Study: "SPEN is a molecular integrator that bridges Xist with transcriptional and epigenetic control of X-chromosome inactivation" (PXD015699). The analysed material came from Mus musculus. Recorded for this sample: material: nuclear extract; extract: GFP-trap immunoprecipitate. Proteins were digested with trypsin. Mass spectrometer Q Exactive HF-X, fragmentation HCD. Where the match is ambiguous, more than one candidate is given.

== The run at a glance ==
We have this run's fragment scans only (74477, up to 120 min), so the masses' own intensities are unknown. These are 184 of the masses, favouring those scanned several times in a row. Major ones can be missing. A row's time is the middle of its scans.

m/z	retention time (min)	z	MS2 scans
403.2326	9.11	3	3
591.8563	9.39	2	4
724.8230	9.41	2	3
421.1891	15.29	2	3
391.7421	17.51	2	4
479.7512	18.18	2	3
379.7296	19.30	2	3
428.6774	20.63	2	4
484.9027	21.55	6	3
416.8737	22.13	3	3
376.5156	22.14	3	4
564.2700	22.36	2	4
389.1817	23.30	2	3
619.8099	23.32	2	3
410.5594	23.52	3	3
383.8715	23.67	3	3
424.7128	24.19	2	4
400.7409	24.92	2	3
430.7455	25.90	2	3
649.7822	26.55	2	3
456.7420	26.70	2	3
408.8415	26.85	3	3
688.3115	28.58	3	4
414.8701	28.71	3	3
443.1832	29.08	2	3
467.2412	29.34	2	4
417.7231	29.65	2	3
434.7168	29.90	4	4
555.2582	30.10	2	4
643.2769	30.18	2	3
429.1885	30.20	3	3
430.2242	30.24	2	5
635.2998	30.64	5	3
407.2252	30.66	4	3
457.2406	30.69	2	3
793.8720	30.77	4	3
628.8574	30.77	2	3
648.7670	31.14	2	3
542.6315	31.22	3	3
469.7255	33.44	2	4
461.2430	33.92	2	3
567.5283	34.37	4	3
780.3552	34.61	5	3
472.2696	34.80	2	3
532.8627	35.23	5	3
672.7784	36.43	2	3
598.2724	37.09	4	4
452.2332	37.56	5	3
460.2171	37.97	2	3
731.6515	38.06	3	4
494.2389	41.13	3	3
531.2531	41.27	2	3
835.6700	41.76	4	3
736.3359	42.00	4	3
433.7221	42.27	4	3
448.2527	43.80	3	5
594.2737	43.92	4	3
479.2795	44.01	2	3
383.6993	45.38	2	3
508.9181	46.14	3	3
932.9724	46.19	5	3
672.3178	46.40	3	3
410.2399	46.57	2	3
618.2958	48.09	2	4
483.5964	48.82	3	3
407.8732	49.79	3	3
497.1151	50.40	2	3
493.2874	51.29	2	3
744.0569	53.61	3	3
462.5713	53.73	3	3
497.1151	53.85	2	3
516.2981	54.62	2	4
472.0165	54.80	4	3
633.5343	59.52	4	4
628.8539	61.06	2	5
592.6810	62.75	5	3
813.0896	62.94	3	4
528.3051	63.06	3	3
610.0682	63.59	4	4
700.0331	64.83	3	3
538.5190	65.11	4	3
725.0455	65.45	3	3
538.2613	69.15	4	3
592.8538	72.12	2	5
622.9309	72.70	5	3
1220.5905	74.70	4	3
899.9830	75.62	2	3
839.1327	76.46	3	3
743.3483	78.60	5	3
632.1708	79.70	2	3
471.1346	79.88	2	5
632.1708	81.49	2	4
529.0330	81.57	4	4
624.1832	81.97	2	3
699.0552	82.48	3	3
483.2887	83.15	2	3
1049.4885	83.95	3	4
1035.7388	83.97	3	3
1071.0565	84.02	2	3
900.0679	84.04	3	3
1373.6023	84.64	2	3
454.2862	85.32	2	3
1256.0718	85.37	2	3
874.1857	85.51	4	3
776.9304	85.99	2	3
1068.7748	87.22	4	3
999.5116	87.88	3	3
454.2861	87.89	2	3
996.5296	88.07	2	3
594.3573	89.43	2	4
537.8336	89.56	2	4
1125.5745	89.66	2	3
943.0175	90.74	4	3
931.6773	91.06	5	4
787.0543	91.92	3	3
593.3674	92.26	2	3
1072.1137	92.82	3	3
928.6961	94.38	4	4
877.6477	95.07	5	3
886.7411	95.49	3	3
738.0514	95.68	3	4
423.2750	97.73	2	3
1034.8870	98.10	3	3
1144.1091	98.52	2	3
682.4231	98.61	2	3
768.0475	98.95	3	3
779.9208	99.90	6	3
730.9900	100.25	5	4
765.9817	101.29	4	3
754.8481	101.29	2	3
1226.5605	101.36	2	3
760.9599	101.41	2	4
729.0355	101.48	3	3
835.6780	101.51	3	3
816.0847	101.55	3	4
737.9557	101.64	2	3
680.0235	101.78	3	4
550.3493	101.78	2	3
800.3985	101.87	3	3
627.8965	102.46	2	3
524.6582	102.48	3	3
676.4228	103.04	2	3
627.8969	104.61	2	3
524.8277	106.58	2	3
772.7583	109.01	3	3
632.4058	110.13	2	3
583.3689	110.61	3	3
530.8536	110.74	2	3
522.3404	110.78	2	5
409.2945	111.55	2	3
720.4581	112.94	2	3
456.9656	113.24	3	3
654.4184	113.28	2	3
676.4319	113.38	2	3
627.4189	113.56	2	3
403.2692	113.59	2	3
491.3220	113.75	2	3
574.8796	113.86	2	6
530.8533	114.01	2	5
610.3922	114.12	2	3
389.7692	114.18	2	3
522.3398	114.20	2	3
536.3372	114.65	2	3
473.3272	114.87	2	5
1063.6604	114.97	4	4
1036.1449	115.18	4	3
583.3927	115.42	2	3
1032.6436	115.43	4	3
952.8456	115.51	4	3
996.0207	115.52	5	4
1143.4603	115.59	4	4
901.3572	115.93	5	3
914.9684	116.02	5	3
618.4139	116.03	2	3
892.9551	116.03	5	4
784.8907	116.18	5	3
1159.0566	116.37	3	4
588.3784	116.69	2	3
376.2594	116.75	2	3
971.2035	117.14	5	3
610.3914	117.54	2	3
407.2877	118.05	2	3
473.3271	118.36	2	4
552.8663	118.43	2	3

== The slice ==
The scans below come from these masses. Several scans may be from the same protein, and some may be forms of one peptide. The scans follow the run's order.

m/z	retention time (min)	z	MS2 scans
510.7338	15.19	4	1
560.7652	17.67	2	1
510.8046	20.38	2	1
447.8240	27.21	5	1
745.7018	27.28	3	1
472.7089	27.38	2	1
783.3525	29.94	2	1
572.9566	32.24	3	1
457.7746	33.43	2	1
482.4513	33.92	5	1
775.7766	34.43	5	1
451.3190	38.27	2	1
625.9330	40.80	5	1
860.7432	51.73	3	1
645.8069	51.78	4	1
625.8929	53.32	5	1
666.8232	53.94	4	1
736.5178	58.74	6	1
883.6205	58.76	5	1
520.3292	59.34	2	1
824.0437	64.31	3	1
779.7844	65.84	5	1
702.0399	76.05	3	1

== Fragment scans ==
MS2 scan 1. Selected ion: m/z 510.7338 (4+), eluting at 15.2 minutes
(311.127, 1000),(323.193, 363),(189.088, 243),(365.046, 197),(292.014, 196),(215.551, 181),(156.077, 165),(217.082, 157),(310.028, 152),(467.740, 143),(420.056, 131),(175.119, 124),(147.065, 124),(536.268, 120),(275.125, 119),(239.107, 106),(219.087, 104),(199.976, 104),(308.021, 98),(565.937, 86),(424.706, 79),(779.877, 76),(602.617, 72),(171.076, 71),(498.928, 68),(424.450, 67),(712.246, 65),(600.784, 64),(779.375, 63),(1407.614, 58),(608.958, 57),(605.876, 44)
Proposed sequence: SEEHNDKEHSSDKGRER
ID confidence: almost certain, 99%
From: Arginine/serine-rich coiled-coil protein 2 (Rsrc2, A2RTL5)
Fragment matches:
(311.127, 1000) [none],(323.193, 363) [y5++],(189.088, 243) [a2],(365.046, 197) [none],(292.014, 196) [none],(215.551, 181) [none],(156.077, 165) [none],(217.082, 157) [b2],(310.028, 152) [none],(467.740, 143) [y8++],(420.056, 131) [none],(175.119, 124) [y1],(147.065, 124) [none],(536.268, 120) [y9++],(275.125, 119) [none],(239.107, 106) [none],(219.087, 104) [none],(199.976, 104) [none],(308.021, 98) [none],(565.937, 86) [none],(424.706, 79) [none],(779.877, 76) [y13++ 13C],(602.617, 72) [none],(171.076, 71) [none],(498.928, 68) [none],(424.450, 67) [none],(712.246, 65) [b6],(600.784, 64) [y10++],(779.375, 63) [y13++],(1407.614, 58) [none],(608.958, 57) [none],(605.876, 44) [none]

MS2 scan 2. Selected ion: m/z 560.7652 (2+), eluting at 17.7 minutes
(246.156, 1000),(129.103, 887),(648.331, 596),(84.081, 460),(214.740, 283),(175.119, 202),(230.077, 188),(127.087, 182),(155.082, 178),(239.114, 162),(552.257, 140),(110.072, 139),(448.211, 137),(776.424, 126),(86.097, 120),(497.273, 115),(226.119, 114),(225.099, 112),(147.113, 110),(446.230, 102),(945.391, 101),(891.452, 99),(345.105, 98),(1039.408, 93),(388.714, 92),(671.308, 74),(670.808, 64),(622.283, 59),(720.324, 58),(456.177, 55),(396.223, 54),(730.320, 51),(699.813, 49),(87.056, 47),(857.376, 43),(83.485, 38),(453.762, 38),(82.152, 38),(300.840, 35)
Proposed sequence: NDDKSISDAR
ID confidence: almost certain, 99%
From: Probable ATP-dependent RNA helicase DHX40 (Dhx40, Q6PE54)
Fragment matches:
(246.156, 1000) [y2],(129.103, 887) [none],(648.331, 596) [y6],(84.081, 460) [imm K-NH3],(214.740, 283) [none],(175.119, 202) [y1],(230.077, 188) [b2],(127.087, 182) [none],(155.082, 178) [none],(239.114, 162) [none],(552.257, 140) [prec-NH3++],(110.072, 139) [none],(448.211, 137) [y4],(776.424, 126) [y7],(86.097, 120) [imm L/I],(497.273, 115) [none],(226.119, 114) [none],(225.099, 112) [none],(147.113, 110) [none],(446.230, 102) [y8++],(945.391, 101) [none],(891.452, 99) [y8],(345.105, 98) [b3],(1039.408, 93) [none],(388.714, 92) [y7++],(671.308, 74) [none],(670.808, 64) [none],(622.283, 59) [none],(720.324, 58) [none],(456.177, 55) [b4-NH3],(396.223, 54) [none],(730.320, 51) [none],(699.813, 49) [none],(87.056, 47) [a1],(857.376, 43) [none],(83.485, 38) [none],(453.762, 38) [none],(82.152, 38) [none],(300.840, 35) [none]

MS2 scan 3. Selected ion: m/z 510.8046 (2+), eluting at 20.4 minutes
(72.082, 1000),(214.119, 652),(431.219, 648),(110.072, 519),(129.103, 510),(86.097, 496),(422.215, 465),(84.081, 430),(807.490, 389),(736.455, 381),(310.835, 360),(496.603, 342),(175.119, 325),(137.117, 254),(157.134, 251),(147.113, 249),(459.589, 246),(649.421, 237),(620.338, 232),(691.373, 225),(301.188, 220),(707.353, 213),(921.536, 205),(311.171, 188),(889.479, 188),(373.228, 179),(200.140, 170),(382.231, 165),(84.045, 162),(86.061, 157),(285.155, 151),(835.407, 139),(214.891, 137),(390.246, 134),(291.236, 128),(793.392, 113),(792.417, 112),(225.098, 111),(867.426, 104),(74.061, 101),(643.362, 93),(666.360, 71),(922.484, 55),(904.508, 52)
Proposed sequence: VNASASSLK[+8.0142]K[+8.0142]
ID confidence: almost certain, 99%
From: Fascin (Fscn1, Q61553)
Fragment matches:
(72.082, 1000) [imm V],(214.119, 652) [b2],(431.219, 648) [none],(110.072, 519) [none],(129.103, 510) [none],(86.097, 496) [imm L/I],(422.215, 465) [none],(84.081, 430) [none],(807.490, 389) [y8],(736.455, 381) [y7],(310.835, 360) [none],(496.603, 342) [none],(175.119, 325) [none],(137.117, 254) [y1-H2O],(157.134, 251) [none],(147.113, 249) [none],(459.589, 246) [none],(649.421, 237) [y6],(620.338, 232) [none],(691.373, 225) [none],(301.188, 220) [none],(707.353, 213) [none],(921.536, 205) [y9],(311.171, 188) [none],(889.479, 188) [none],(373.228, 179) [none],(200.140, 170) [none],(382.231, 165) [none],(84.045, 162) [none],(86.061, 157) [none],(285.155, 151) [b3],(835.407, 139) [none],(214.891, 137) [none],(390.246, 134) [none],(291.236, 128) [y2],(793.392, 113) [none],(792.417, 112) [none],(225.098, 111) [none],(867.426, 104) [none],(74.061, 101) [none],(643.362, 93) [none],(666.360, 71) [none],(922.484, 55) [none],(904.508, 52) [y9-NH3]

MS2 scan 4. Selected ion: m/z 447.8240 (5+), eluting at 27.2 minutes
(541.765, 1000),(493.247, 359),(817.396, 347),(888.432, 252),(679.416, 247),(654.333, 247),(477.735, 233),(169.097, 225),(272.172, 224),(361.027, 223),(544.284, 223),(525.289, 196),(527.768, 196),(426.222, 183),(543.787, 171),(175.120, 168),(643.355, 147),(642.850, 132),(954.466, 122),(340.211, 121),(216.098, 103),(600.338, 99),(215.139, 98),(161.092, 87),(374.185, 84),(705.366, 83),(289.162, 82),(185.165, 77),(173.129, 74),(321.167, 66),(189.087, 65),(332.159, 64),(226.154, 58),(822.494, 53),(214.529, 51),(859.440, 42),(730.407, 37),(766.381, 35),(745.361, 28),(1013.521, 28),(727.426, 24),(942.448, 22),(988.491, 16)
Proposed sequence: TSTLRHEEQPAPAYEVHNR
ID confidence: almost certain, 99%
From: Tight junction protein 1 (Tjp1, P39447)
Fragment matches:
(541.765, 1000) [b9++],(493.247, 359) [y8++],(817.396, 347) [y6],(888.432, 252) [y7],(679.416, 247) [none],(654.333, 247) [y5],(477.735, 233) [b8++],(169.097, 225) [PA internal],(272.172, 224) [none],(361.027, 223) [none],(544.284, 223) [none],(525.289, 196) [y4],(527.768, 196) [none],(426.222, 183) [y3],(543.787, 171) [none],(175.120, 168) [y1],(643.355, 147) [none],(642.850, 132) [none],(954.466, 122) [b8],(340.211, 121) [none],(216.098, 103) [none],(600.338, 99) [none],(215.139, 98) [TL internal],(161.092, 87) [a2],(374.185, 84) [none],(705.366, 83) [none],(289.162, 82) [y2],(185.165, 77) [none],(173.129, 74) [none],(321.167, 66) [none],(189.087, 65) [b2],(332.159, 64) [PAY internal],(226.154, 58) [none],(822.494, 53) [none],(214.529, 51) [none],(859.440, 42) [none],(730.407, 37) [none],(766.381, 35) [none],(745.361, 28) [none],(1013.521, 28) [none],(727.426, 24) [none],(942.448, 22) [none],(988.491, 16) [none]

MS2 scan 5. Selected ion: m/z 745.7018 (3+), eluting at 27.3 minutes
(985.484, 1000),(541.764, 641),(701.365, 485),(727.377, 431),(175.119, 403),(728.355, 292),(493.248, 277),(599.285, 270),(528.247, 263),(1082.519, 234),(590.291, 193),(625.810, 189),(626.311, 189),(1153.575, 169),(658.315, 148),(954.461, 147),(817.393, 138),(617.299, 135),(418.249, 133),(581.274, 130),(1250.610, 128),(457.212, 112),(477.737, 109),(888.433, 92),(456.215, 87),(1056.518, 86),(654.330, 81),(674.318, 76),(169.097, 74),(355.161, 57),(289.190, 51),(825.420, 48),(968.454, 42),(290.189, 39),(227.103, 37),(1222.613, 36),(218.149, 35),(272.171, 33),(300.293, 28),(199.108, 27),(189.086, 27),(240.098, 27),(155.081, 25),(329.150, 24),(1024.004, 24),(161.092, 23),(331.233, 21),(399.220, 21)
The same neutral mass as scan 4, at another charge and at about the same time. The peaks in common include that scan's b8, b8++, b9++, y1, y5, y6, y7 and y8++.
Proposed sequence: TSTLRHEEQPAPAYEVHNR
ID confidence: almost certain, 99%
From: Tight junction protein 1 (Tjp1, P39447)
Fragment matches:
(985.484, 1000) [y8],(541.764, 641) [b9++],(701.365, 485) [none],(727.377, 431) [none],(175.119, 403) [y1],(728.355, 292) [none],(493.248, 277) [y8++],(599.285, 270) [none],(528.247, 263) [none],(1082.519, 234) [b9],(590.291, 193) [b10++],(625.810, 189) [b11++],(626.311, 189) [b11++ 13C],(1153.575, 169) [y10],(658.315, 148) [none],(954.461, 147) [b8],(817.393, 138) [y6],(617.299, 135) [b11-NH3++],(418.249, 133) [none],(581.274, 130) [none],(1250.610, 128) [b11],(457.212, 112) [none],(477.737, 109) [b8++],(888.433, 92) [y7],(456.215, 87) [none],(1056.518, 86) [y9],(654.330, 81) [y5],(674.318, 76) [none],(169.097, 74) [PA internal],(355.161, 57) [EQP internal],(289.190, 51) [none],(825.420, 48) [b7],(968.454, 42) [y8-NH3],(290.189, 39) [none],(227.103, 37) [none],(1222.613, 36) [a11],(218.149, 35) [none],(272.171, 33) [none],(300.293, 28) [none],(199.108, 27) [none],(189.086, 27) [b2],(240.098, 27) [none],(155.081, 25) [none],(329.150, 24) [none],(1024.004, 24) [y17++],(161.092, 23) [a2],(331.233, 21) [none],(399.220, 21) [none]

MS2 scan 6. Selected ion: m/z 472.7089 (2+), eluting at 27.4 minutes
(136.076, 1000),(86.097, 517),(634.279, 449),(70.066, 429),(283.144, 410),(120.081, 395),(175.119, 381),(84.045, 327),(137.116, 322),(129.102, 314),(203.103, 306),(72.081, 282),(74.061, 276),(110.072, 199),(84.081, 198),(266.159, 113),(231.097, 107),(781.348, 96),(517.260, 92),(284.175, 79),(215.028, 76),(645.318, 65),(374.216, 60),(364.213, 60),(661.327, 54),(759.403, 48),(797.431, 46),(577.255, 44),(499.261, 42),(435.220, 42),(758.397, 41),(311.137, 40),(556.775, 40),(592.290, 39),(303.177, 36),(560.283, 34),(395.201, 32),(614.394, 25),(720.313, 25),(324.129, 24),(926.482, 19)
Proposed sequence: YFGGTEDR
ID confidence: highly likely, 95%
From: Fascin (Fscn1, Q61553)
Fragment matches:
(136.076, 1000) [imm Y],(86.097, 517) [none],(634.279, 449) [y6],(70.066, 429) [none],(283.144, 410) [a2],(120.081, 395) [imm F],(175.119, 381) [y1],(84.045, 327) [imm E-H2O],(137.116, 322) [none],(129.102, 314) [none],(203.103, 306) [none],(72.081, 282) [none],(74.061, 276) [imm T],(110.072, 199) [none],(84.081, 198) [none],(266.159, 113) [none],(231.097, 107) [none],(781.348, 96) [y7],(517.260, 92) [none],(284.175, 79) [none],(215.028, 76) [none],(645.318, 65) [none],(374.216, 60) [none],(364.213, 60) [none],(661.327, 54) [none],(759.403, 48) [none],(797.431, 46) [none],(577.255, 44) [y5],(499.261, 42) [none],(435.220, 42) [none],(758.397, 41) [none],(311.137, 40) [b2],(556.775, 40) [none],(592.290, 39) [none],(303.177, 36) [none],(560.283, 34) [none],(395.201, 32) [none],(614.394, 25) [none],(720.313, 25) [none],(324.129, 24) [none],(926.482, 19) [none]

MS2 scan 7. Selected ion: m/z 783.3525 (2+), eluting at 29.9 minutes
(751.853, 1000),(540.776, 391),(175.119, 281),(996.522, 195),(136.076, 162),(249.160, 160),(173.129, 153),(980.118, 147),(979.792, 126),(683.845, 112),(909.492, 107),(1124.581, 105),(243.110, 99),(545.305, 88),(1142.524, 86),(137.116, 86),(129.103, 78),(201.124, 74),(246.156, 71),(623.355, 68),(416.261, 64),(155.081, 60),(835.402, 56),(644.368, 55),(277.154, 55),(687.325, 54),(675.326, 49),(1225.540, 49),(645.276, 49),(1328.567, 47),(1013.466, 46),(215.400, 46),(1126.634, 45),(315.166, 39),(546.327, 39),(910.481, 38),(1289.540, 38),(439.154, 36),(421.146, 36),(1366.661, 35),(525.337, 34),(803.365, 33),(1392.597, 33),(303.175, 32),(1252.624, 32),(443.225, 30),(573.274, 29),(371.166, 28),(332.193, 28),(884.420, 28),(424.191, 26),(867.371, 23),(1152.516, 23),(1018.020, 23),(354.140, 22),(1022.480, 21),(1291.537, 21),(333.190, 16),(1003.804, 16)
Proposed sequence: YLM[+15.9949]EEDEDAYK[+8.0142]K[+8.0142]
ID confidence: about even, 55%
From: Large ribosomal subunit protein uL18 (Rpl5, P47962), if the peptide is right
Fragment matches:
(751.853, 1000) [none],(540.776, 391) [none],(175.119, 281) [none],(996.522, 195) [none],(136.076, 162) [imm Y],(249.160, 160) [a2],(173.129, 153) [none],(980.118, 147) [none],(979.792, 126) [none],(683.845, 112) [none],(909.492, 107) [none],(1124.581, 105) [none],(243.110, 99) [none],(545.305, 88) [none],(1142.524, 86) [y9],(137.116, 86) [y1-H2O],(129.103, 78) [none],(201.124, 74) [none],(246.156, 71) [none],(623.355, 68) [none],(416.261, 64) [none],(155.081, 60) [none],(835.402, 56) [none],(644.368, 55) [none],(277.154, 55) [b2],(687.325, 54) [none],(675.326, 49) [none],(1225.540, 49) [none],(645.276, 49) [y10++],(1328.567, 47) [none],(1013.466, 46) [y8],(215.400, 46) [none],(1126.634, 45) [none],(315.166, 39) [none],(546.327, 39) [none],(910.481, 38) [none],(1289.540, 38) [y10],(439.154, 36) [none],(421.146, 36) [none],(1366.661, 35) [none],(525.337, 34) [y4],(803.365, 33) [none],(1392.597, 33) [none],(303.175, 32) [none],(1252.624, 32) [none],(443.225, 30) [none],(573.274, 29) [none],(371.166, 28) [none],(332.193, 28) [none],(884.420, 28) [y7],(424.191, 26) [b3],(867.371, 23) [none],(1152.516, 23) [none],(1018.020, 23) [none],(354.140, 22) [none],(1022.480, 21) [none],(1291.537, 21) [none],(333.190, 16) [none],(1003.804, 16) [none]

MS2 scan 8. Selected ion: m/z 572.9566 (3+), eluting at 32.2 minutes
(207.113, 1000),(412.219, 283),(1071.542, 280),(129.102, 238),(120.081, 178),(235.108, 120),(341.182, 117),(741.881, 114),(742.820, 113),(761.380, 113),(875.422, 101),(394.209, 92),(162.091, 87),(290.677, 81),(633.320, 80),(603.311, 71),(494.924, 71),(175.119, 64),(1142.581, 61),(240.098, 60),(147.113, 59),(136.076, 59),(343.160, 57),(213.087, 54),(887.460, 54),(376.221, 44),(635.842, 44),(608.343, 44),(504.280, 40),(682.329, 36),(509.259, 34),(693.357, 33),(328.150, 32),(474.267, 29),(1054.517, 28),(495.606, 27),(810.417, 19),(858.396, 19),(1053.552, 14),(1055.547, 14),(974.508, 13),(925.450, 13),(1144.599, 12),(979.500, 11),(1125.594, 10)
Proposed sequence: SFPDKAPVNGAEQTQK
ID confidence: almost certain, 99%
From: Tight junction protein 1 (Tjp1, P39447)
Fragment matches:
(207.113, 1000) [a2],(412.219, 283) [PDKA internal],(1071.542, 280) [y10],(129.102, 238) [y1-H2O],(120.081, 178) [imm F],(235.108, 120) [b2],(341.182, 117) [PDK internal],(741.881, 114) [y14++],(742.820, 113) [none],(761.380, 113) [y7],(875.422, 101) [y8],(394.209, 92) [none],(162.091, 87) [none],(290.677, 81) [none],(633.320, 80) [y5],(603.311, 71) [none],(494.924, 71) [y14+++],(175.119, 64) [none],(1142.581, 61) [y11],(240.098, 60) [none],(147.113, 59) [y1],(136.076, 59) [none],(343.160, 57) [none],(213.087, 54) [PD internal],(887.460, 54) [none],(376.221, 44) [y3],(635.842, 44) [y12++],(608.343, 44) [PDKAPV internal],(504.280, 40) [y4],(682.329, 36) [none],(509.259, 34) [none],(693.357, 33) [y13++],(328.150, 32) [none],(474.267, 29) [none],(1054.517, 28) [y10-NH3],(495.606, 27) [none],(810.417, 19) [none],(858.396, 19) [y8-NH3],(1053.552, 14) [none],(1055.547, 14) [none],(974.508, 13) [none],(925.450, 13) [none],(1144.599, 12) [none],(979.500, 11) [none],(1125.594, 10) [none]

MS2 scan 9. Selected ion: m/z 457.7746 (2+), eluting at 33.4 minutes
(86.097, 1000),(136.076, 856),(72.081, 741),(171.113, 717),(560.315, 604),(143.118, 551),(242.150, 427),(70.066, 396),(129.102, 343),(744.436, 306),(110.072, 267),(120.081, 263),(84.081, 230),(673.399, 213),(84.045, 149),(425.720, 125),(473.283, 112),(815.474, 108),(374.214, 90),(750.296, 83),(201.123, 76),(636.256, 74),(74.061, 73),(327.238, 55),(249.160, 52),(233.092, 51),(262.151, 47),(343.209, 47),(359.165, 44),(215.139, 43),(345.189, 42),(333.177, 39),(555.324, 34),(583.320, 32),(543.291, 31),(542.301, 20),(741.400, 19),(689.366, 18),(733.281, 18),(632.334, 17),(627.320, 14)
Proposed sequence: VAAISVAQR
ID confidence: almost certain, 99%
From: Probable ATP-dependent RNA helicase DHX40 (Dhx40, Q6PE54)
Fragment matches:
(86.097, 1000) [imm L/I],(136.076, 856) [none],(72.081, 741) [imm V],(171.113, 717) [b2],(560.315, 604) [y5],(143.118, 551) [a2],(242.150, 427) [b3],(70.066, 396) [none],(129.102, 343) [none],(744.436, 306) [y7],(110.072, 267) [none],(120.081, 263) [none],(84.081, 230) [none],(673.399, 213) [y6],(84.045, 149) [imm Q-NH3],(425.720, 125) [none],(473.283, 112) [y4],(815.474, 108) [y8],(374.214, 90) [y3],(750.296, 83) [none],(201.123, 76) [IS internal],(636.256, 74) [none],(74.061, 73) [none],(327.238, 55) [none],(249.160, 52) [none],(233.092, 51) [none],(262.151, 47) [none],(343.209, 47) [none],(359.165, 44) [none],(215.139, 43) [none],(345.189, 42) [none],(333.177, 39) [none],(555.324, 34) [none],(583.320, 32) [none],(543.291, 31) [y5-NH3],(542.301, 20) [y5-H2O],(741.400, 19) [none],(689.366, 18) [none],(733.281, 18) [none],(632.334, 17) [none],(627.320, 14) [none]

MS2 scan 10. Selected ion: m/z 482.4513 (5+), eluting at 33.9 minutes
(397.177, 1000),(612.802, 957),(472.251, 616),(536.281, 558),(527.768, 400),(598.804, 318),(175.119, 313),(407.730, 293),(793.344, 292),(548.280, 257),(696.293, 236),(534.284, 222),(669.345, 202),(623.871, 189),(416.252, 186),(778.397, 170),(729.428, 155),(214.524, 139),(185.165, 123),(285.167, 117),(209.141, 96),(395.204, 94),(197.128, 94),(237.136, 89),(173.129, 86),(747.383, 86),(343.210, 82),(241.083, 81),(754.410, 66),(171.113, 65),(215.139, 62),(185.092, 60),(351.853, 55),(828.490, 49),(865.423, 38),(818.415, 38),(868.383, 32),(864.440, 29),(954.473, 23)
Proposed sequence: RQEEGERPIELQEERPSAVR
ID confidence: highly likely, 90%
From: Probable ATP-dependent RNA helicase DHX40 (Dhx40, Q6PE54)
Fragment matches:
(397.177, 1000) [none],(612.802, 957) [b10++],(472.251, 616) [y8++],(536.281, 558) [y9++],(527.768, 400) [y9-NH3++],(598.804, 318) [none],(175.119, 313) [y1],(407.730, 293) [y7++],(793.344, 292) [none],(548.280, 257) [b9++],(696.293, 236) [none],(534.284, 222) [none],(669.345, 202) [b11++],(623.871, 189) [none],(416.252, 186) [none],(778.397, 170) [none],(729.428, 155) [none],(214.524, 139) [none],(185.165, 123) [none],(285.167, 117) [b2],(209.141, 96) [none],(395.204, 94) [none],(197.128, 94) [none],(237.136, 89) [none],(173.129, 86) [none],(747.383, 86) [none],(343.210, 82) [y6++],(241.083, 81) [none],(754.410, 66) [none],(171.113, 65) [AV internal],(215.139, 62) [none],(185.092, 60) [PS internal],(351.853, 55) [none],(828.490, 49) [none],(865.423, 38) [none],(818.415, 38) [none],(868.383, 32) [b7-NH3],(864.440, 29) [none],(954.473, 23) [none]

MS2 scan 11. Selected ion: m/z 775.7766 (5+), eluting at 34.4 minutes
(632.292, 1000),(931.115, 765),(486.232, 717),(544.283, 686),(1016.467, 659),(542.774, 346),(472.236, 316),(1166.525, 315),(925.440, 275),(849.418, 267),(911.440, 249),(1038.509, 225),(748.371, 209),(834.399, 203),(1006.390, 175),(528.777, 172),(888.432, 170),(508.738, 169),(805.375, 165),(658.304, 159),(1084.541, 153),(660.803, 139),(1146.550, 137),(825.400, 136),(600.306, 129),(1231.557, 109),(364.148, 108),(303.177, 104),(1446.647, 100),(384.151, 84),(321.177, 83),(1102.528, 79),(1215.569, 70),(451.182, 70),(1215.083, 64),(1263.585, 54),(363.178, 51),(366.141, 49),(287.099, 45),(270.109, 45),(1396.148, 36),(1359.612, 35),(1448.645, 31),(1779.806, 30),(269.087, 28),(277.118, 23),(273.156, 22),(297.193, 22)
Proposed sequence: SFESKPSAHLPAGHHSEPAKPVHSQSQPNFSSYSSK
ID confidence: highly likely, 90%
From: Tight junction protein 1 (Tjp1, P39447)
Fragment matches:
(632.292, 1000) [none],(931.115, 765) [y26+++],(486.232, 717) [b9++],(544.283, 686) [none],(1016.467, 659) [y9],(542.774, 346) [b10++],(472.236, 316) [none],(1166.525, 315) [none],(925.440, 275) [none],(849.418, 267) [none],(911.440, 249) [none],(1038.509, 225) [y19++],(748.371, 209) [none],(834.399, 203) [b8],(1006.390, 175) [none],(528.777, 172) [none],(888.432, 170) [none],(508.738, 169) [y9++],(805.375, 165) [y7],(658.304, 159) [y6],(1084.541, 153) [b10],(660.803, 139) [none],(1146.550, 137) [y21++],(825.400, 136) [none],(600.306, 129) [none],(1231.557, 109) [y11],(364.148, 108) [b3],(303.177, 104) [none],(1446.647, 100) [y13],(384.151, 84) [none],(321.177, 83) [y3],(1102.528, 79) [none],(1215.569, 70) [none],(451.182, 70) [b4],(1215.083, 64) [y22++],(1263.585, 54) [none],(363.178, 51) [PAGH internal],(366.141, 49) [none],(287.099, 45) [none],(270.109, 45) [none],(1396.148, 36) [none],(1359.612, 35) [y12],(1448.645, 31) [none],(1779.806, 30) [none],(269.087, 28) [none],(277.118, 23) [FE internal],(273.156, 22) [none],(297.193, 22) [PAK internal]

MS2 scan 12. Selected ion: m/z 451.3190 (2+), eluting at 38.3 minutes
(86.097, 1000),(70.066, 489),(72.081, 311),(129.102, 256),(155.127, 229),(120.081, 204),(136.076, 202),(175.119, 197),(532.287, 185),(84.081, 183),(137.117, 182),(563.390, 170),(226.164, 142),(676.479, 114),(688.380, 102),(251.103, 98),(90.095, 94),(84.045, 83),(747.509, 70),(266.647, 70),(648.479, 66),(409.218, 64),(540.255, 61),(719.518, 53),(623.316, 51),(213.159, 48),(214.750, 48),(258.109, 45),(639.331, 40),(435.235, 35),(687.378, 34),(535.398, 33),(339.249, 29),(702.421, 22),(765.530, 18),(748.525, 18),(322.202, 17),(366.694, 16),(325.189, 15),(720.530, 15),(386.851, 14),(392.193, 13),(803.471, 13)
Proposed sequence: no reliable match

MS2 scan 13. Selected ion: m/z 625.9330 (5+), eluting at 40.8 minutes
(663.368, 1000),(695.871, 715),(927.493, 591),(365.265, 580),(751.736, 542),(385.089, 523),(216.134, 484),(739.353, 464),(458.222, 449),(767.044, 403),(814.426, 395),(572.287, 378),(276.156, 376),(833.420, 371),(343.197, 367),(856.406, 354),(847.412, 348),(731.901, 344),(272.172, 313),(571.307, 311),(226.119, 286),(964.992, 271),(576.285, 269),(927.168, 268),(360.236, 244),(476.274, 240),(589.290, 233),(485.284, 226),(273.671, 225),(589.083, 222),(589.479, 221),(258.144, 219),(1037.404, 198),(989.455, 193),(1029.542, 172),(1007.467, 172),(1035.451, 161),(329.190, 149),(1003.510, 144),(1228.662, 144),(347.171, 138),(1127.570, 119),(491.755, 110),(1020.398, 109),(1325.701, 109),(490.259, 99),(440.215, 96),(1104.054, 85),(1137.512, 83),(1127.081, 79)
Proposed sequence: MSKPGAISTPVKHVDDHPPKAVEEVTVEK
ID confidence: highly likely, 90%
From: Tight junction protein 1 (Tjp1, P39447)
Fragment matches:
(663.368, 1000) [y12++],(695.871, 715) [none],(927.493, 591) [none],(365.265, 580) [none],(751.736, 542) [y20+++],(385.089, 523) [none],(216.134, 484) [none],(739.353, 464) [none],(458.222, 449) [none],(767.044, 403) [none],(814.426, 395) [y22+++],(572.287, 378) [b6],(276.156, 376) [y2],(833.420, 371) [y7],(343.197, 367) [none],(856.406, 354) [none],(847.412, 348) [none],(731.901, 344) [y13++],(272.172, 313) [none],(571.307, 311) [none],(226.119, 286) [PGA internal],(964.992, 271) [y17++],(576.285, 269) [none],(927.168, 268) [y26+++],(360.236, 244) [none],(476.274, 240) [y4],(589.290, 233) [none],(485.284, 226) [none],(273.671, 225) [none],(589.083, 222) [none],(589.479, 221) [none],(258.144, 219) [y2-H2O],(1037.404, 198) [none],(989.455, 193) [none],(1029.542, 172) [none],(1007.467, 172) [none],(1035.451, 161) [none],(329.190, 149) [none],(1003.510, 144) [none],(1228.662, 144) [y11],(347.171, 138) [b3],(1127.570, 119) [none],(491.755, 110) [none],(1020.398, 109) [none],(1325.701, 109) [b25++],(490.259, 99) [none],(440.215, 96) [none],(1104.054, 85) [none],(1137.512, 83) [none],(1127.081, 79) [y20++]

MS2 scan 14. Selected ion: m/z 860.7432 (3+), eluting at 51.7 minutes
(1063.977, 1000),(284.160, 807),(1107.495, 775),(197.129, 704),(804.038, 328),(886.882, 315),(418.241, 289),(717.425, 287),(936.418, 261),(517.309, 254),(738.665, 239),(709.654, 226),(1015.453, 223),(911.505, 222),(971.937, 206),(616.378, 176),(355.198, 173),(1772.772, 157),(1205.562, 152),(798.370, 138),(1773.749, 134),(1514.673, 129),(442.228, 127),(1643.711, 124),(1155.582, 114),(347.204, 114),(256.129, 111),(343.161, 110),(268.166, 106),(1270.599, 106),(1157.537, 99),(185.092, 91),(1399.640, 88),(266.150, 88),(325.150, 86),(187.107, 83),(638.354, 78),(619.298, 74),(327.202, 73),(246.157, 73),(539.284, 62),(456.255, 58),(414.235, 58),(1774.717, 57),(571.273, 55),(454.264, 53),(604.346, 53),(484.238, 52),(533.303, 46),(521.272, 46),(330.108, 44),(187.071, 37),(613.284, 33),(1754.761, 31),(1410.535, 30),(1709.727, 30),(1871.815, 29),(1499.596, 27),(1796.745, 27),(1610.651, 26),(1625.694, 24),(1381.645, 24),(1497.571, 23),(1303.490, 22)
Proposed sequence: AVPVSPSAVEEDEDEDGHTVVATAR
ID confidence: almost certain, 99%
From: Tight junction protein 1 (Tjp1, P39447)
Fragment matches:
(1063.977, 1000) [y20++],(284.160, 807) [PVS internal],(1107.495, 775) [y21++],(197.129, 704) [VP internal],(804.038, 328) [y23+++],(886.882, 315) [y16++],(418.241, 289) [y4],(717.425, 287) [y7],(936.418, 261) [y17++],(517.309, 254) [y5],(738.665, 239) [none],(709.654, 226) [none],(1015.453, 223) [y19++],(911.505, 222) [y9],(971.937, 206) [y18++],(616.378, 176) [y6],(355.198, 173) [PSAV internal],(1772.772, 157) [y16],(1205.562, 152) [y23++],(798.370, 138) [none],(1773.749, 134) [none],(1514.673, 129) [y14],(442.228, 127) [none],(1643.711, 124) [y15],(1155.582, 114) [y11],(347.204, 114) [y3],(256.129, 111) [PSA internal],(343.161, 110) [SPSA internal],(268.166, 106) [b3],(1270.599, 106) [y12],(1157.537, 99) [none],(185.092, 91) [SP internal],(1399.640, 88) [y13],(266.150, 88) [PVS-H2O internal],(325.150, 86) [none],(187.107, 83) [VS internal],(638.354, 78) [b7],(619.298, 74) [none],(327.202, 73) [none],(246.157, 73) [y2],(539.284, 62) [PVSPSA internal],(456.255, 58) [y9++],(414.235, 58) [none],(1774.717, 57) [none],(571.273, 55) [none],(454.264, 53) [b5],(604.346, 53) [none],(484.238, 52) [PSAVE internal],(533.303, 46) [b6-H2O],(521.272, 46) [none],(330.108, 44) [none],(187.071, 37) [none],(613.284, 33) [PSAVEE internal],(1754.761, 31) [y16-H2O],(1410.535, 30) [none],(1709.727, 30) [none],(1871.815, 29) [y17],(1499.596, 27) [none],(1796.745, 27) [none],(1610.651, 26) [none],(1625.694, 24) [y15-H2O],(1381.645, 24) [y13-H2O],(1497.571, 23) [none],(1303.490, 22) [none]

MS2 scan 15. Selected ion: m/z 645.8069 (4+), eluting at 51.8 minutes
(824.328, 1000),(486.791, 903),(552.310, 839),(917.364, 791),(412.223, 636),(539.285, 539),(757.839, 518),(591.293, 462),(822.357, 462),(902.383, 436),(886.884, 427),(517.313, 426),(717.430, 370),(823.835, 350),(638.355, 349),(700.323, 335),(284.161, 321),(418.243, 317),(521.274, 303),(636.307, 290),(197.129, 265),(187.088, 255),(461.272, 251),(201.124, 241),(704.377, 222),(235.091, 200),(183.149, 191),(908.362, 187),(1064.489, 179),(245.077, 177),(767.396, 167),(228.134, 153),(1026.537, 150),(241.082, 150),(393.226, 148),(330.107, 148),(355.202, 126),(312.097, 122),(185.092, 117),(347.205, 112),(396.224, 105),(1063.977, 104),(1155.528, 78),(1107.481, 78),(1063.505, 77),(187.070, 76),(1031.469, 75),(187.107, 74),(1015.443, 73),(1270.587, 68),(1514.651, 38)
Same neutral mass as scan 14, in a different charge state and at about the same time. Shared peaks include that scan's y5, y7, y12, y14, y16++, y19++, y20++ and y21++.
Proposed sequence: AVPVSPSAVEEDEDEDGHTVVATAR
ID confidence: almost certain, 99%
From: Tight junction protein 1 (Tjp1, P39447)
Fragment matches:
(824.328, 1000) [none],(486.791, 903) [none],(552.310, 839) [none],(917.364, 791) [none],(412.223, 636) [none],(539.285, 539) [PVSPSA internal],(757.839, 518) [y14++],(591.293, 462) [none],(822.357, 462) [y15++],(902.383, 436) [none],(886.884, 427) [y16++],(517.313, 426) [y5],(717.430, 370) [y7],(823.835, 350) [none],(638.355, 349) [b7],(700.323, 335) [y13++],(284.161, 321) [PVS internal],(418.243, 317) [y4],(521.274, 303) [none],(636.307, 290) [none],(197.129, 265) [none],(187.088, 255) [none],(461.272, 251) [none],(201.124, 241) [none],(704.377, 222) [none],(235.091, 200) [none],(183.149, 191) [none],(908.362, 187) [none],(1064.489, 179) [none],(245.077, 177) [none],(767.396, 167) [none],(228.134, 153) [none],(1026.537, 150) [y10],(241.082, 150) [none],(393.226, 148) [none],(330.107, 148) [none],(355.202, 126) [none],(312.097, 122) [none],(185.092, 117) [none],(347.205, 112) [y3],(396.224, 105) [none],(1063.977, 104) [y20++],(1155.528, 78) [none],(1107.481, 78) [y21++],(1063.505, 77) [none],(187.070, 76) [none],(1031.469, 75) [none],(187.107, 74) [none],(1015.443, 73) [y19++],(1270.587, 68) [y12],(1514.651, 38) [y14]

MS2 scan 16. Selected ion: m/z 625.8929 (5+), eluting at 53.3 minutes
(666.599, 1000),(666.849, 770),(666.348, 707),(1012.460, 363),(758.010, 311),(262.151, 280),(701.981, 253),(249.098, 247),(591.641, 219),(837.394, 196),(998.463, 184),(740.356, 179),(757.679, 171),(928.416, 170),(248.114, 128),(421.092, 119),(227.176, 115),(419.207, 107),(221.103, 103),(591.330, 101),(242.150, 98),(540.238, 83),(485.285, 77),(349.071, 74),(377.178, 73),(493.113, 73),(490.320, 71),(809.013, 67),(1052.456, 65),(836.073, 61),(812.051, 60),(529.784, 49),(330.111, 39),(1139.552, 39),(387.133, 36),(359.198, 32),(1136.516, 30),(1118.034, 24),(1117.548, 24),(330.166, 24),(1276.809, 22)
Proposed sequence: QHPEEASERGYFQRFEEPAPLSYDSR
ID confidence: about even, 60%
From: Tight junction protein 1 (Tjp1, P39447), if the peptide is right
Fragment matches:
(666.599, 1000) [none],(666.849, 770) [none],(666.348, 707) [none],(1012.460, 363) [none],(758.010, 311) [none],(262.151, 280) [y2],(701.981, 253) [none],(249.098, 247) [b2-NH3],(591.641, 219) [none],(837.394, 196) [none],(998.463, 184) [none],(740.356, 179) [y6],(757.679, 171) [none],(928.416, 170) [none],(248.114, 128) [b2-H2O],(421.092, 119) [none],(227.176, 115) [none],(419.207, 107) [y7++],(221.103, 103) [none],(591.330, 101) [none],(242.150, 98) [none],(540.238, 83) [y4],(485.285, 77) [none],(349.071, 74) [none],(377.178, 73) [y3],(493.113, 73) [none],(490.320, 71) [none],(809.013, 67) [none],(1052.456, 65) [b17-NH3++],(836.073, 61) [none],(812.051, 60) [y20+++],(529.784, 49) [none],(330.111, 39) [none],(1139.552, 39) [none],(387.133, 36) [none],(359.198, 32) [none],(1136.516, 30) [b19-NH3++],(1118.034, 24) [none],(1117.548, 24) [none],(330.166, 24) [none],(1276.809, 22) [none]

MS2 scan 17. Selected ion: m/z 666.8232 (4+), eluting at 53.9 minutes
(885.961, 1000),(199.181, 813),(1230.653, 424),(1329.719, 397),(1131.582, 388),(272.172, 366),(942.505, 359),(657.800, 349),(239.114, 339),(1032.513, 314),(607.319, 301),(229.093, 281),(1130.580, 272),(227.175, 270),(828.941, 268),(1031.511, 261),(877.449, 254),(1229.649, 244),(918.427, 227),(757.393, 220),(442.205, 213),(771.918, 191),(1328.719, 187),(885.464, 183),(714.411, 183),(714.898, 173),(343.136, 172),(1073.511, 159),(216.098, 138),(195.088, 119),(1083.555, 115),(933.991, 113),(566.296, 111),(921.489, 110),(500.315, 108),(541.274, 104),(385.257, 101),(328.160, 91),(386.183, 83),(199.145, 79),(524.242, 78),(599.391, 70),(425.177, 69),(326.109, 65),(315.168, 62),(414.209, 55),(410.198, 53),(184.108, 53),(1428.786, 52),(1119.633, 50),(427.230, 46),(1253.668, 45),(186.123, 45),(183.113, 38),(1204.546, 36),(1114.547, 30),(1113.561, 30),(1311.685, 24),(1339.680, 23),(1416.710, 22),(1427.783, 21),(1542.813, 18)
Proposed sequence: THFEYEKESPYGLSFNKGEVFR
ID confidence: highly likely, 90%
From: Tight junction protein 1 (Tjp1, P39447)
Fragment matches:
(885.961, 1000) [none],(199.181, 813) [none],(1230.653, 424) [none],(1329.719, 397) [none],(1131.582, 388) [none],(272.172, 366) [none],(942.505, 359) [none],(657.800, 349) [none],(239.114, 339) [b2],(1032.513, 314) [none],(607.319, 301) [y5],(229.093, 281) [none],(1130.580, 272) [none],(227.175, 270) [none],(828.941, 268) [none],(1031.511, 261) [none],(877.449, 254) [none],(1229.649, 244) [none],(918.427, 227) [none],(757.393, 220) [y13++],(442.205, 213) [none],(771.918, 191) [none],(1328.719, 187) [none],(885.464, 183) [none],(714.411, 183) [none],(714.898, 173) [none],(343.136, 172) [none],(1073.511, 159) [none],(216.098, 138) [none],(195.088, 119) [none],(1083.555, 115) [y9],(933.991, 113) [none],(566.296, 111) [none],(921.489, 110) [none],(500.315, 108) [none],(541.274, 104) [none],(385.257, 101) [none],(328.160, 91) [none],(386.183, 83) [b3],(199.145, 79) [none],(524.242, 78) [none],(599.391, 70) [none],(425.177, 69) [none],(326.109, 65) [none],(315.168, 62) [none],(414.209, 55) [none],(410.198, 53) [none],(184.108, 53) [none],(1428.786, 52) [none],(1119.633, 50) [none],(427.230, 46) [none],(1253.668, 45) [y11],(186.123, 45) [none],(183.113, 38) [none],(1204.546, 36) [none],(1114.547, 30) [none],(1113.561, 30) [none],(1311.685, 24) [none],(1339.680, 23) [none],(1416.710, 22) [y12],(1427.783, 21) [none],(1542.813, 18) [none]

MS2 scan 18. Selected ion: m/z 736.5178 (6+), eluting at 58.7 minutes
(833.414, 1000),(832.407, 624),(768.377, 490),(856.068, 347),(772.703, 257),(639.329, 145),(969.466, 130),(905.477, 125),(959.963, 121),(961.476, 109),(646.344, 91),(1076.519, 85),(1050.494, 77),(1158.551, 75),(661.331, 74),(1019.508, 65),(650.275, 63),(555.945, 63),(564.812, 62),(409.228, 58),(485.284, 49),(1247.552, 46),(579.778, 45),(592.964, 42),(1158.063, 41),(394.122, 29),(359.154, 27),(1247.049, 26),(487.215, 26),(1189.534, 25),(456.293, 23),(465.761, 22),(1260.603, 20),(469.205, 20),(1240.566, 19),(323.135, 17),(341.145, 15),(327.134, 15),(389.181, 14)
Proposed sequence: LRFEDRIPTYEDQWSYYDDKQPYQPRPFENQHPR
ID confidence: highly likely, 90%
From: Tight junction protein 1 (Tjp1, P39447)
Fragment matches:
(833.414, 1000) [y13++],(832.407, 624) [b13++],(768.377, 490) [b12++],(856.068, 347) [none],(772.703, 257) [none],(639.329, 145) [y10++],(969.466, 130) [none],(905.477, 125) [none],(959.963, 121) [b15-H2O++],(961.476, 109) [none],(646.344, 91) [b10++],(1076.519, 85) [y17++],(1050.494, 77) [b16++],(1158.551, 75) [none],(661.331, 74) [b5],(1019.508, 65) [none],(650.275, 63) [none],(555.945, 63) [y13+++],(564.812, 62) [b9++],(409.228, 58) [y3],(485.284, 49) [none],(1247.552, 46) [b19++ 13C],(579.778, 45) [none],(592.964, 42) [none],(1158.063, 41) [none],(394.122, 29) [YDD internal],(359.154, 27) [DDK internal],(1247.049, 26) [b19++],(487.215, 26) [DDKQ internal],(1189.534, 25) [b18++],(456.293, 23) [none],(465.761, 22) [b7++],(1260.603, 20) [none],(469.205, 20) [none],(1240.566, 19) [none],(323.135, 17) [none],(341.145, 15) [none],(327.134, 15) [YY internal],(389.181, 14) [QPY internal]

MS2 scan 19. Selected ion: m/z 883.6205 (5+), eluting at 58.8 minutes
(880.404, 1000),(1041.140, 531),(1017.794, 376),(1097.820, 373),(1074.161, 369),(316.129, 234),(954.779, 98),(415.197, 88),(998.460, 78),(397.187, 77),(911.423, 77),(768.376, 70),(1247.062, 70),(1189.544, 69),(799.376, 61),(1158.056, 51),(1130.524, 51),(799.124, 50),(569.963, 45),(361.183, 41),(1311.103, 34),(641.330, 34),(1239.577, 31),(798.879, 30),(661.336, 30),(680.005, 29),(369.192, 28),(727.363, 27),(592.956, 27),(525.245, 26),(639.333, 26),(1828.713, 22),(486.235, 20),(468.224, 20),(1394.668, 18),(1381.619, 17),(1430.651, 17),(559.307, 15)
The same neutral mass as scan 18, at another charge and at about the same time. Shared peaks include scan 18's b5, b12++, b18++, b19++ and y10++.
Proposed sequence: LRFEDRIPTYEDQWSYYDDKQPYQPRPFENQHPR
ID confidence: highly likely, 90%
From: Tight junction protein 1 (Tjp1, P39447)
Fragment matches:
(880.404, 1000) [none],(1041.140, 531) [none],(1017.794, 376) [none],(1097.820, 373) [none],(1074.161, 369) [none],(316.129, 234) [none],(954.779, 98) [none],(415.197, 88) [none],(998.460, 78) [none],(397.187, 77) [none],(911.423, 77) [none],(768.376, 70) [b12++],(1247.062, 70) [b19++],(1189.544, 69) [b18++],(799.376, 61) [none],(1158.056, 51) [y18++],(1130.524, 51) [none],(799.124, 50) [none],(569.963, 45) [none],(361.183, 41) [none],(1311.103, 34) [b20++],(641.330, 34) [y15+++],(1239.577, 31) [y19++],(798.879, 30) [none],(661.336, 30) [b5],(680.005, 29) [none],(369.192, 28) [none],(727.363, 27) [none],(592.956, 27) [none],(525.245, 26) [none],(639.333, 26) [y10++],(1828.713, 22) [none],(486.235, 20) [none],(468.224, 20) [none],(1394.668, 18) [none],(1381.619, 17) [b32+++],(1430.651, 17) [none],(559.307, 15) [none]

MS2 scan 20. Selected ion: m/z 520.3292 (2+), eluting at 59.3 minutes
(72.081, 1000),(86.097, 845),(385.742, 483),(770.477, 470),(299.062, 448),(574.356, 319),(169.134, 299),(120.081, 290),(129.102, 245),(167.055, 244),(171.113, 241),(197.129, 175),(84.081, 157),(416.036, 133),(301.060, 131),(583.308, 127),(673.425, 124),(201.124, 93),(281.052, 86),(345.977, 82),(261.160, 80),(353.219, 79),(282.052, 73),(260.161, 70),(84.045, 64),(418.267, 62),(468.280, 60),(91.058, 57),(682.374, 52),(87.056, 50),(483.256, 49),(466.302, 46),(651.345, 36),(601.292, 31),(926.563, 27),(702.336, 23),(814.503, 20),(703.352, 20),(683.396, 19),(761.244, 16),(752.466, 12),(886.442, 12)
Proposed sequence: LGVPVGVLSAK
ID confidence: almost certain, 99%
From: Fanconi anemia group A protein homolog (Fanca, Q9JL70)
Fragment matches:
(72.081, 1000) [imm V],(86.097, 845) [imm L/I],(385.742, 483) [y8++],(770.477, 470) [y8],(299.062, 448) [none],(574.356, 319) [y6],(169.134, 299) [VP-CO internal],(120.081, 290) [none],(129.102, 245) [y1-H2O],(167.055, 244) [none],(171.113, 241) [b2],(197.129, 175) [VP internal],(84.081, 157) [imm K-NH3],(416.036, 133) [none],(301.060, 131) [none],(583.308, 127) [none],(673.425, 124) [y7],(201.124, 93) [y2-NH3],(281.052, 86) [none],(345.977, 82) [none],(261.160, 80) [none],(353.219, 79) [GVPV internal],(282.052, 73) [none],(260.161, 70) [none],(84.045, 64) [none],(418.267, 62) [y4],(468.280, 60) [none],(91.058, 57) [none],(682.374, 52) [none],(87.056, 50) [none],(483.256, 49) [none],(466.302, 46) [b5],(651.345, 36) [none],(601.292, 31) [none],(926.563, 27) [y10],(702.336, 23) [none],(814.503, 20) [none],(703.352, 20) [none],(683.396, 19) [none],(761.244, 16) [none],(752.466, 12) [y8-H2O],(886.442, 12) [none]

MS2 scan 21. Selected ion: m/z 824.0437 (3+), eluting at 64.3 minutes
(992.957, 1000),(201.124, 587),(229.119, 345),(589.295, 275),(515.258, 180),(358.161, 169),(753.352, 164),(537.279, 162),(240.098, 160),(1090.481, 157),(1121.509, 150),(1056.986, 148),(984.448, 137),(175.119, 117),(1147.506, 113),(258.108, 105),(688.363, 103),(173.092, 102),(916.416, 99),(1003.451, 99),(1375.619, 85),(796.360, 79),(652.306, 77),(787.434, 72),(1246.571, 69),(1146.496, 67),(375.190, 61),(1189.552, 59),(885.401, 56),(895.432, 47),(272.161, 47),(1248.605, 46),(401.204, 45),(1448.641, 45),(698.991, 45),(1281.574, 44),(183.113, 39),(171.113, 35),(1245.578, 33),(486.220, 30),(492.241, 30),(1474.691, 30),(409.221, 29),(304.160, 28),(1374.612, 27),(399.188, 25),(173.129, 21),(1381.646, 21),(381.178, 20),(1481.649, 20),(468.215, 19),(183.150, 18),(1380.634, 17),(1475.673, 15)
Proposed sequence: DLEQPSYRYEVSSYTDQFSR
ID confidence: almost certain, 99%
From: Tight junction protein 1 (Tjp1, P39447)
Fragment matches:
(992.957, 1000) [y16++],(201.124, 587) [a2],(229.119, 345) [b2],(589.295, 275) [none],(515.258, 180) [none],(358.161, 169) [b3],(753.352, 164) [y6],(537.279, 162) [y4],(240.098, 160) [EQ-H2O internal],(1090.481, 157) [y9],(1121.509, 150) [y18++],(1056.986, 148) [y17++],(984.448, 137) [y16-NH3++],(175.119, 117) [y1],(1147.506, 113) [none],(258.108, 105) [EQ internal],(688.363, 103) [none],(173.092, 102) [none],(916.416, 99) [y7],(1003.451, 99) [y8],(1375.619, 85) [none],(796.360, 79) [PSYRYE internal],(652.306, 77) [y5],(787.434, 72) [none],(1246.571, 69) [none],(1146.496, 67) [none],(375.190, 61) [none],(1189.552, 59) [y10],(885.401, 56) [none],(895.432, 47) [none],(272.161, 47) [none],(1248.605, 46) [none],(401.204, 45) [none],(1448.641, 45) [none],(698.991, 45) [none],(1281.574, 44) [b10],(183.113, 39) [none],(171.113, 35) [none],(1245.578, 33) [none],(486.220, 30) [b4],(492.241, 30) [none],(1474.691, 30) [none],(409.221, 29) [y3],(304.160, 28) [none],(1374.612, 27) [none],(399.188, 25) [none],(173.129, 21) [none],(1381.646, 21) [b11 13C],(381.178, 20) [none],(1481.649, 20) [y12],(468.215, 19) [none],(183.150, 18) [none],(1380.634, 17) [b11],(1475.673, 15) [none]

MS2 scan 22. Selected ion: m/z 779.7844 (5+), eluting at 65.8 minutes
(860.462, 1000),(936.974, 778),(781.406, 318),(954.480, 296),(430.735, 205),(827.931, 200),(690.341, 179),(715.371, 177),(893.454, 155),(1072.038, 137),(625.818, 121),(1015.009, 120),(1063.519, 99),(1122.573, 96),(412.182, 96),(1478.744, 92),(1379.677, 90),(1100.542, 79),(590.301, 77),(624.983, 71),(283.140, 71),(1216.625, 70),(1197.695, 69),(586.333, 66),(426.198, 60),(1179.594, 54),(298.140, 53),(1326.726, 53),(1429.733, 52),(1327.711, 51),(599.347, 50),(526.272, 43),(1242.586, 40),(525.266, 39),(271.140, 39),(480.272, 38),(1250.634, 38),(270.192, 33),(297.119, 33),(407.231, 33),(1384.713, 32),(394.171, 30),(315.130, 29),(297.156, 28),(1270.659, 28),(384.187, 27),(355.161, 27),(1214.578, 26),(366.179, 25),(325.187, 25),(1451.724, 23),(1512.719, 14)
Proposed sequence: GGPAEGQLQENDRVAMVNGVSMDNVEHAFAVQQLRK
ID confidence: highly likely, 90%
From: Tight junction protein 1 (Tjp1, P39447)
Fragment matches:
(860.462, 1000) [none],(936.974, 778) [y16++],(781.406, 318) [none],(954.480, 296) [none],(430.735, 205) [none],(827.931, 200) [y14++],(690.341, 179) [none],(715.371, 177) [none],(893.454, 155) [y15++],(1072.038, 137) [y19++],(625.818, 121) [none],(1015.009, 120) [y18++],(1063.519, 99) [y19-NH3++],(1122.573, 96) [none],(412.182, 96) [b5],(1478.744, 92) [none],(1379.677, 90) [none],(1100.542, 79) [none],(590.301, 77) [none],(624.983, 71) [y16+++],(283.140, 71) [b4],(1216.625, 70) [none],(1197.695, 69) [y10],(586.333, 66) [none],(426.198, 60) [none],(1179.594, 54) [none],(298.140, 53) [PAE internal],(1326.726, 53) [y11],(1429.733, 52) [none],(1327.711, 51) [none],(599.347, 50) [y10++],(526.272, 43) [none],(1242.586, 40) [none],(525.266, 39) [none],(271.140, 39) [VNG internal],(480.272, 38) [none],(1250.634, 38) [none],(270.192, 33) [none],(297.119, 33) [EGQ-H2O internal],(407.231, 33) [none],(1384.713, 32) [none],(394.171, 30) [b5-H2O],(315.130, 29) [EGQ internal],(297.156, 28) [none],(1270.659, 28) [none],(384.187, 27) [a5],(355.161, 27) [GPAE internal],(1214.578, 26) [none],(366.179, 25) [VEH internal],(325.187, 25) [none],(1451.724, 23) [none],(1512.719, 14) [none]

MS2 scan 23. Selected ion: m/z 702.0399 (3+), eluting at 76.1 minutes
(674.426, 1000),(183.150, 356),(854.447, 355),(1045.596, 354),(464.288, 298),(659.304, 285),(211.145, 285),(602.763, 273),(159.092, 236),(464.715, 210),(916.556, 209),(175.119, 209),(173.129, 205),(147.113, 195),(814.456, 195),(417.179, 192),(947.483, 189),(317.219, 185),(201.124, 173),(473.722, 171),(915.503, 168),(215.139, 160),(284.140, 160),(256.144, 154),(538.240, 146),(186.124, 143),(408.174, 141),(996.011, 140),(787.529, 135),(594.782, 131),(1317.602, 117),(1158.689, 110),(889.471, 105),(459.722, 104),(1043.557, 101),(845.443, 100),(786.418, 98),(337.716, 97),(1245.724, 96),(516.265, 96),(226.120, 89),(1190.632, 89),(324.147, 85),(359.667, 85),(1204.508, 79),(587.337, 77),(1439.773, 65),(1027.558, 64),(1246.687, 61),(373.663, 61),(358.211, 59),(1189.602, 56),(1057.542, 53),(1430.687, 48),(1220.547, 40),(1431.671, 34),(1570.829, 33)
Proposed sequence: IPWHMGHSIEEIPIFGLK
ID confidence: almost certain, 99%
From: Cleavage and polyadenylation specificity factor subunit 6 (Cpsf6, H3BJW3)
Fragment matches:
(674.426, 1000) [y6],(183.150, 356) [a2],(854.447, 355) [y15++],(1045.596, 354) [y9],(464.288, 298) [y4],(659.304, 285) [b11++],(211.145, 285) [b2],(602.763, 273) [none],(159.092, 236) [imm W],(464.715, 210) [b8-H2O++],(916.556, 209) [y8],(175.119, 209) [none],(173.129, 205) [SI-CO internal],(147.113, 195) [y1],(814.456, 195) [none],(417.179, 192) [none],(947.483, 189) [y16++],(317.219, 185) [y3],(201.124, 173) [SI internal],(473.722, 171) [b8++],(915.503, 168) [none],(215.139, 160) [none],(284.140, 160) [PW internal],(256.144, 154) [PW-CO internal],(538.240, 146) [none],(186.124, 143) [none],(408.174, 141) [none],(996.011, 140) [y17++],(787.529, 135) [none],(594.782, 131) [b10++],(1317.602, 117) [b11],(1158.689, 110) [y10],(889.471, 105) [none],(459.722, 104) [none],(1043.557, 101) [none],(845.443, 100) [y15-H2O++],(786.418, 98) [none],(337.716, 97) [y6++],(1245.724, 96) [y11],(516.265, 96) [b4-H2O],(226.120, 89) [none],(1190.632, 89) [none],(324.147, 85) [WH internal],(359.667, 85) [none],(1204.508, 79) [none],(587.337, 77) [none],(1439.773, 65) [y13],(1027.558, 64) [none],(1246.687, 61) [none],(373.663, 61) [none],(358.211, 59) [PIF internal],(1189.602, 56) [none],(1057.542, 53) [none],(1430.687, 48) [b12],(1220.547, 40) [none],(1431.671, 34) [none],(1570.829, 33) [y14]

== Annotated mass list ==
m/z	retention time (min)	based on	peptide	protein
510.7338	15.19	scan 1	SEEHNDKEHSSDKGRER	Rsrc2
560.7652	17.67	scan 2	NDDKSISDAR	Dhx40
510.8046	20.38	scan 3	VNASASSLK[+8.0142]K[+8.0142]	Fscn1
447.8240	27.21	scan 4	TSTLRHEEQPAPAYEVHNR	Tjp1
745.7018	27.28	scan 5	TSTLRHEEQPAPAYEVHNR	Tjp1
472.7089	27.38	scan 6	YFGGTEDR	Fscn1
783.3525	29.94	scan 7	YLM[+15.9949]EEDEDAYK[+8.0142]K[+8.0142] (uncertain)	Rpl5, if the peptide is right
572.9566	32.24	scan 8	SFPDKAPVNGAEQTQK	Tjp1
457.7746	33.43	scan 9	VAAISVAQR	Dhx40
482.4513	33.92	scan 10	RQEEGERPIELQEERPSAVR	Dhx40
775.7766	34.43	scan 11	SFESKPSAHLPAGHHSEPAKPVHSQSQPNFSSYSSK	Tjp1
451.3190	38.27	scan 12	unlabelled	-
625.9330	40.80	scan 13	MSKPGAISTPVKHVDDHPPKAVEEVTVEK	Tjp1
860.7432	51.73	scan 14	AVPVSPSAVEEDEDEDGHTVVATAR	Tjp1
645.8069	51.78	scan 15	AVPVSPSAVEEDEDEDGHTVVATAR	Tjp1
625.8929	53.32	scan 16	QHPEEASERGYFQRFEEPAPLSYDSR (uncertain)	Tjp1, if the peptide is right
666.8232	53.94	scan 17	THFEYEKESPYGLSFNKGEVFR	Tjp1
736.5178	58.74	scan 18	LRFEDRIPTYEDQWSYYDDKQPYQPRPFENQHPR	Tjp1
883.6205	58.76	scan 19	LRFEDRIPTYEDQWSYYDDKQPYQPRPFENQHPR	Tjp1
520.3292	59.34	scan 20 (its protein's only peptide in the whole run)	LGVPVGVLSAK	Fanca (rests on one peptide)
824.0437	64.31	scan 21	DLEQPSYRYEVSSYTDQFSR	Tjp1
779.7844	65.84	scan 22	GGPAEGQLQENDRVAMVNGVSMDNVEHAFAVQQLRK	Tjp1
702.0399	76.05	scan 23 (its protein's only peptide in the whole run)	IPWHMGHSIEEIPIFGLK	Cpsf6 (rests on one peptide)

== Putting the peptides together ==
- Scans 2, 9 and 10: 3 peptides of Probable ATP-dependent RNA helicase DHX40 (Dhx40, Q6PE54). These scans cover residues 14-33, 109-117 and 748-757 of its 779 residues.
- Scans 3 and 6: 2 peptides of Fascin (Fscn1, Q61553). These scans cover residues 33-42 and 111-118 of its 493 residues.
- Scans 4, 5, 8, 11, 13, 14, 15, 17, 18, 19, 21 and 22: 9 peptides of Tight junction protein 1 (Tjp1, P39447). These scans cover residues 62-97, 346-374, 523-544, 1053-1072, 1078-1111, 1151-1169, 1365-1400, 1500-1515 and 1610-1634 of its 1745 residues. Scan 16 may belong here too.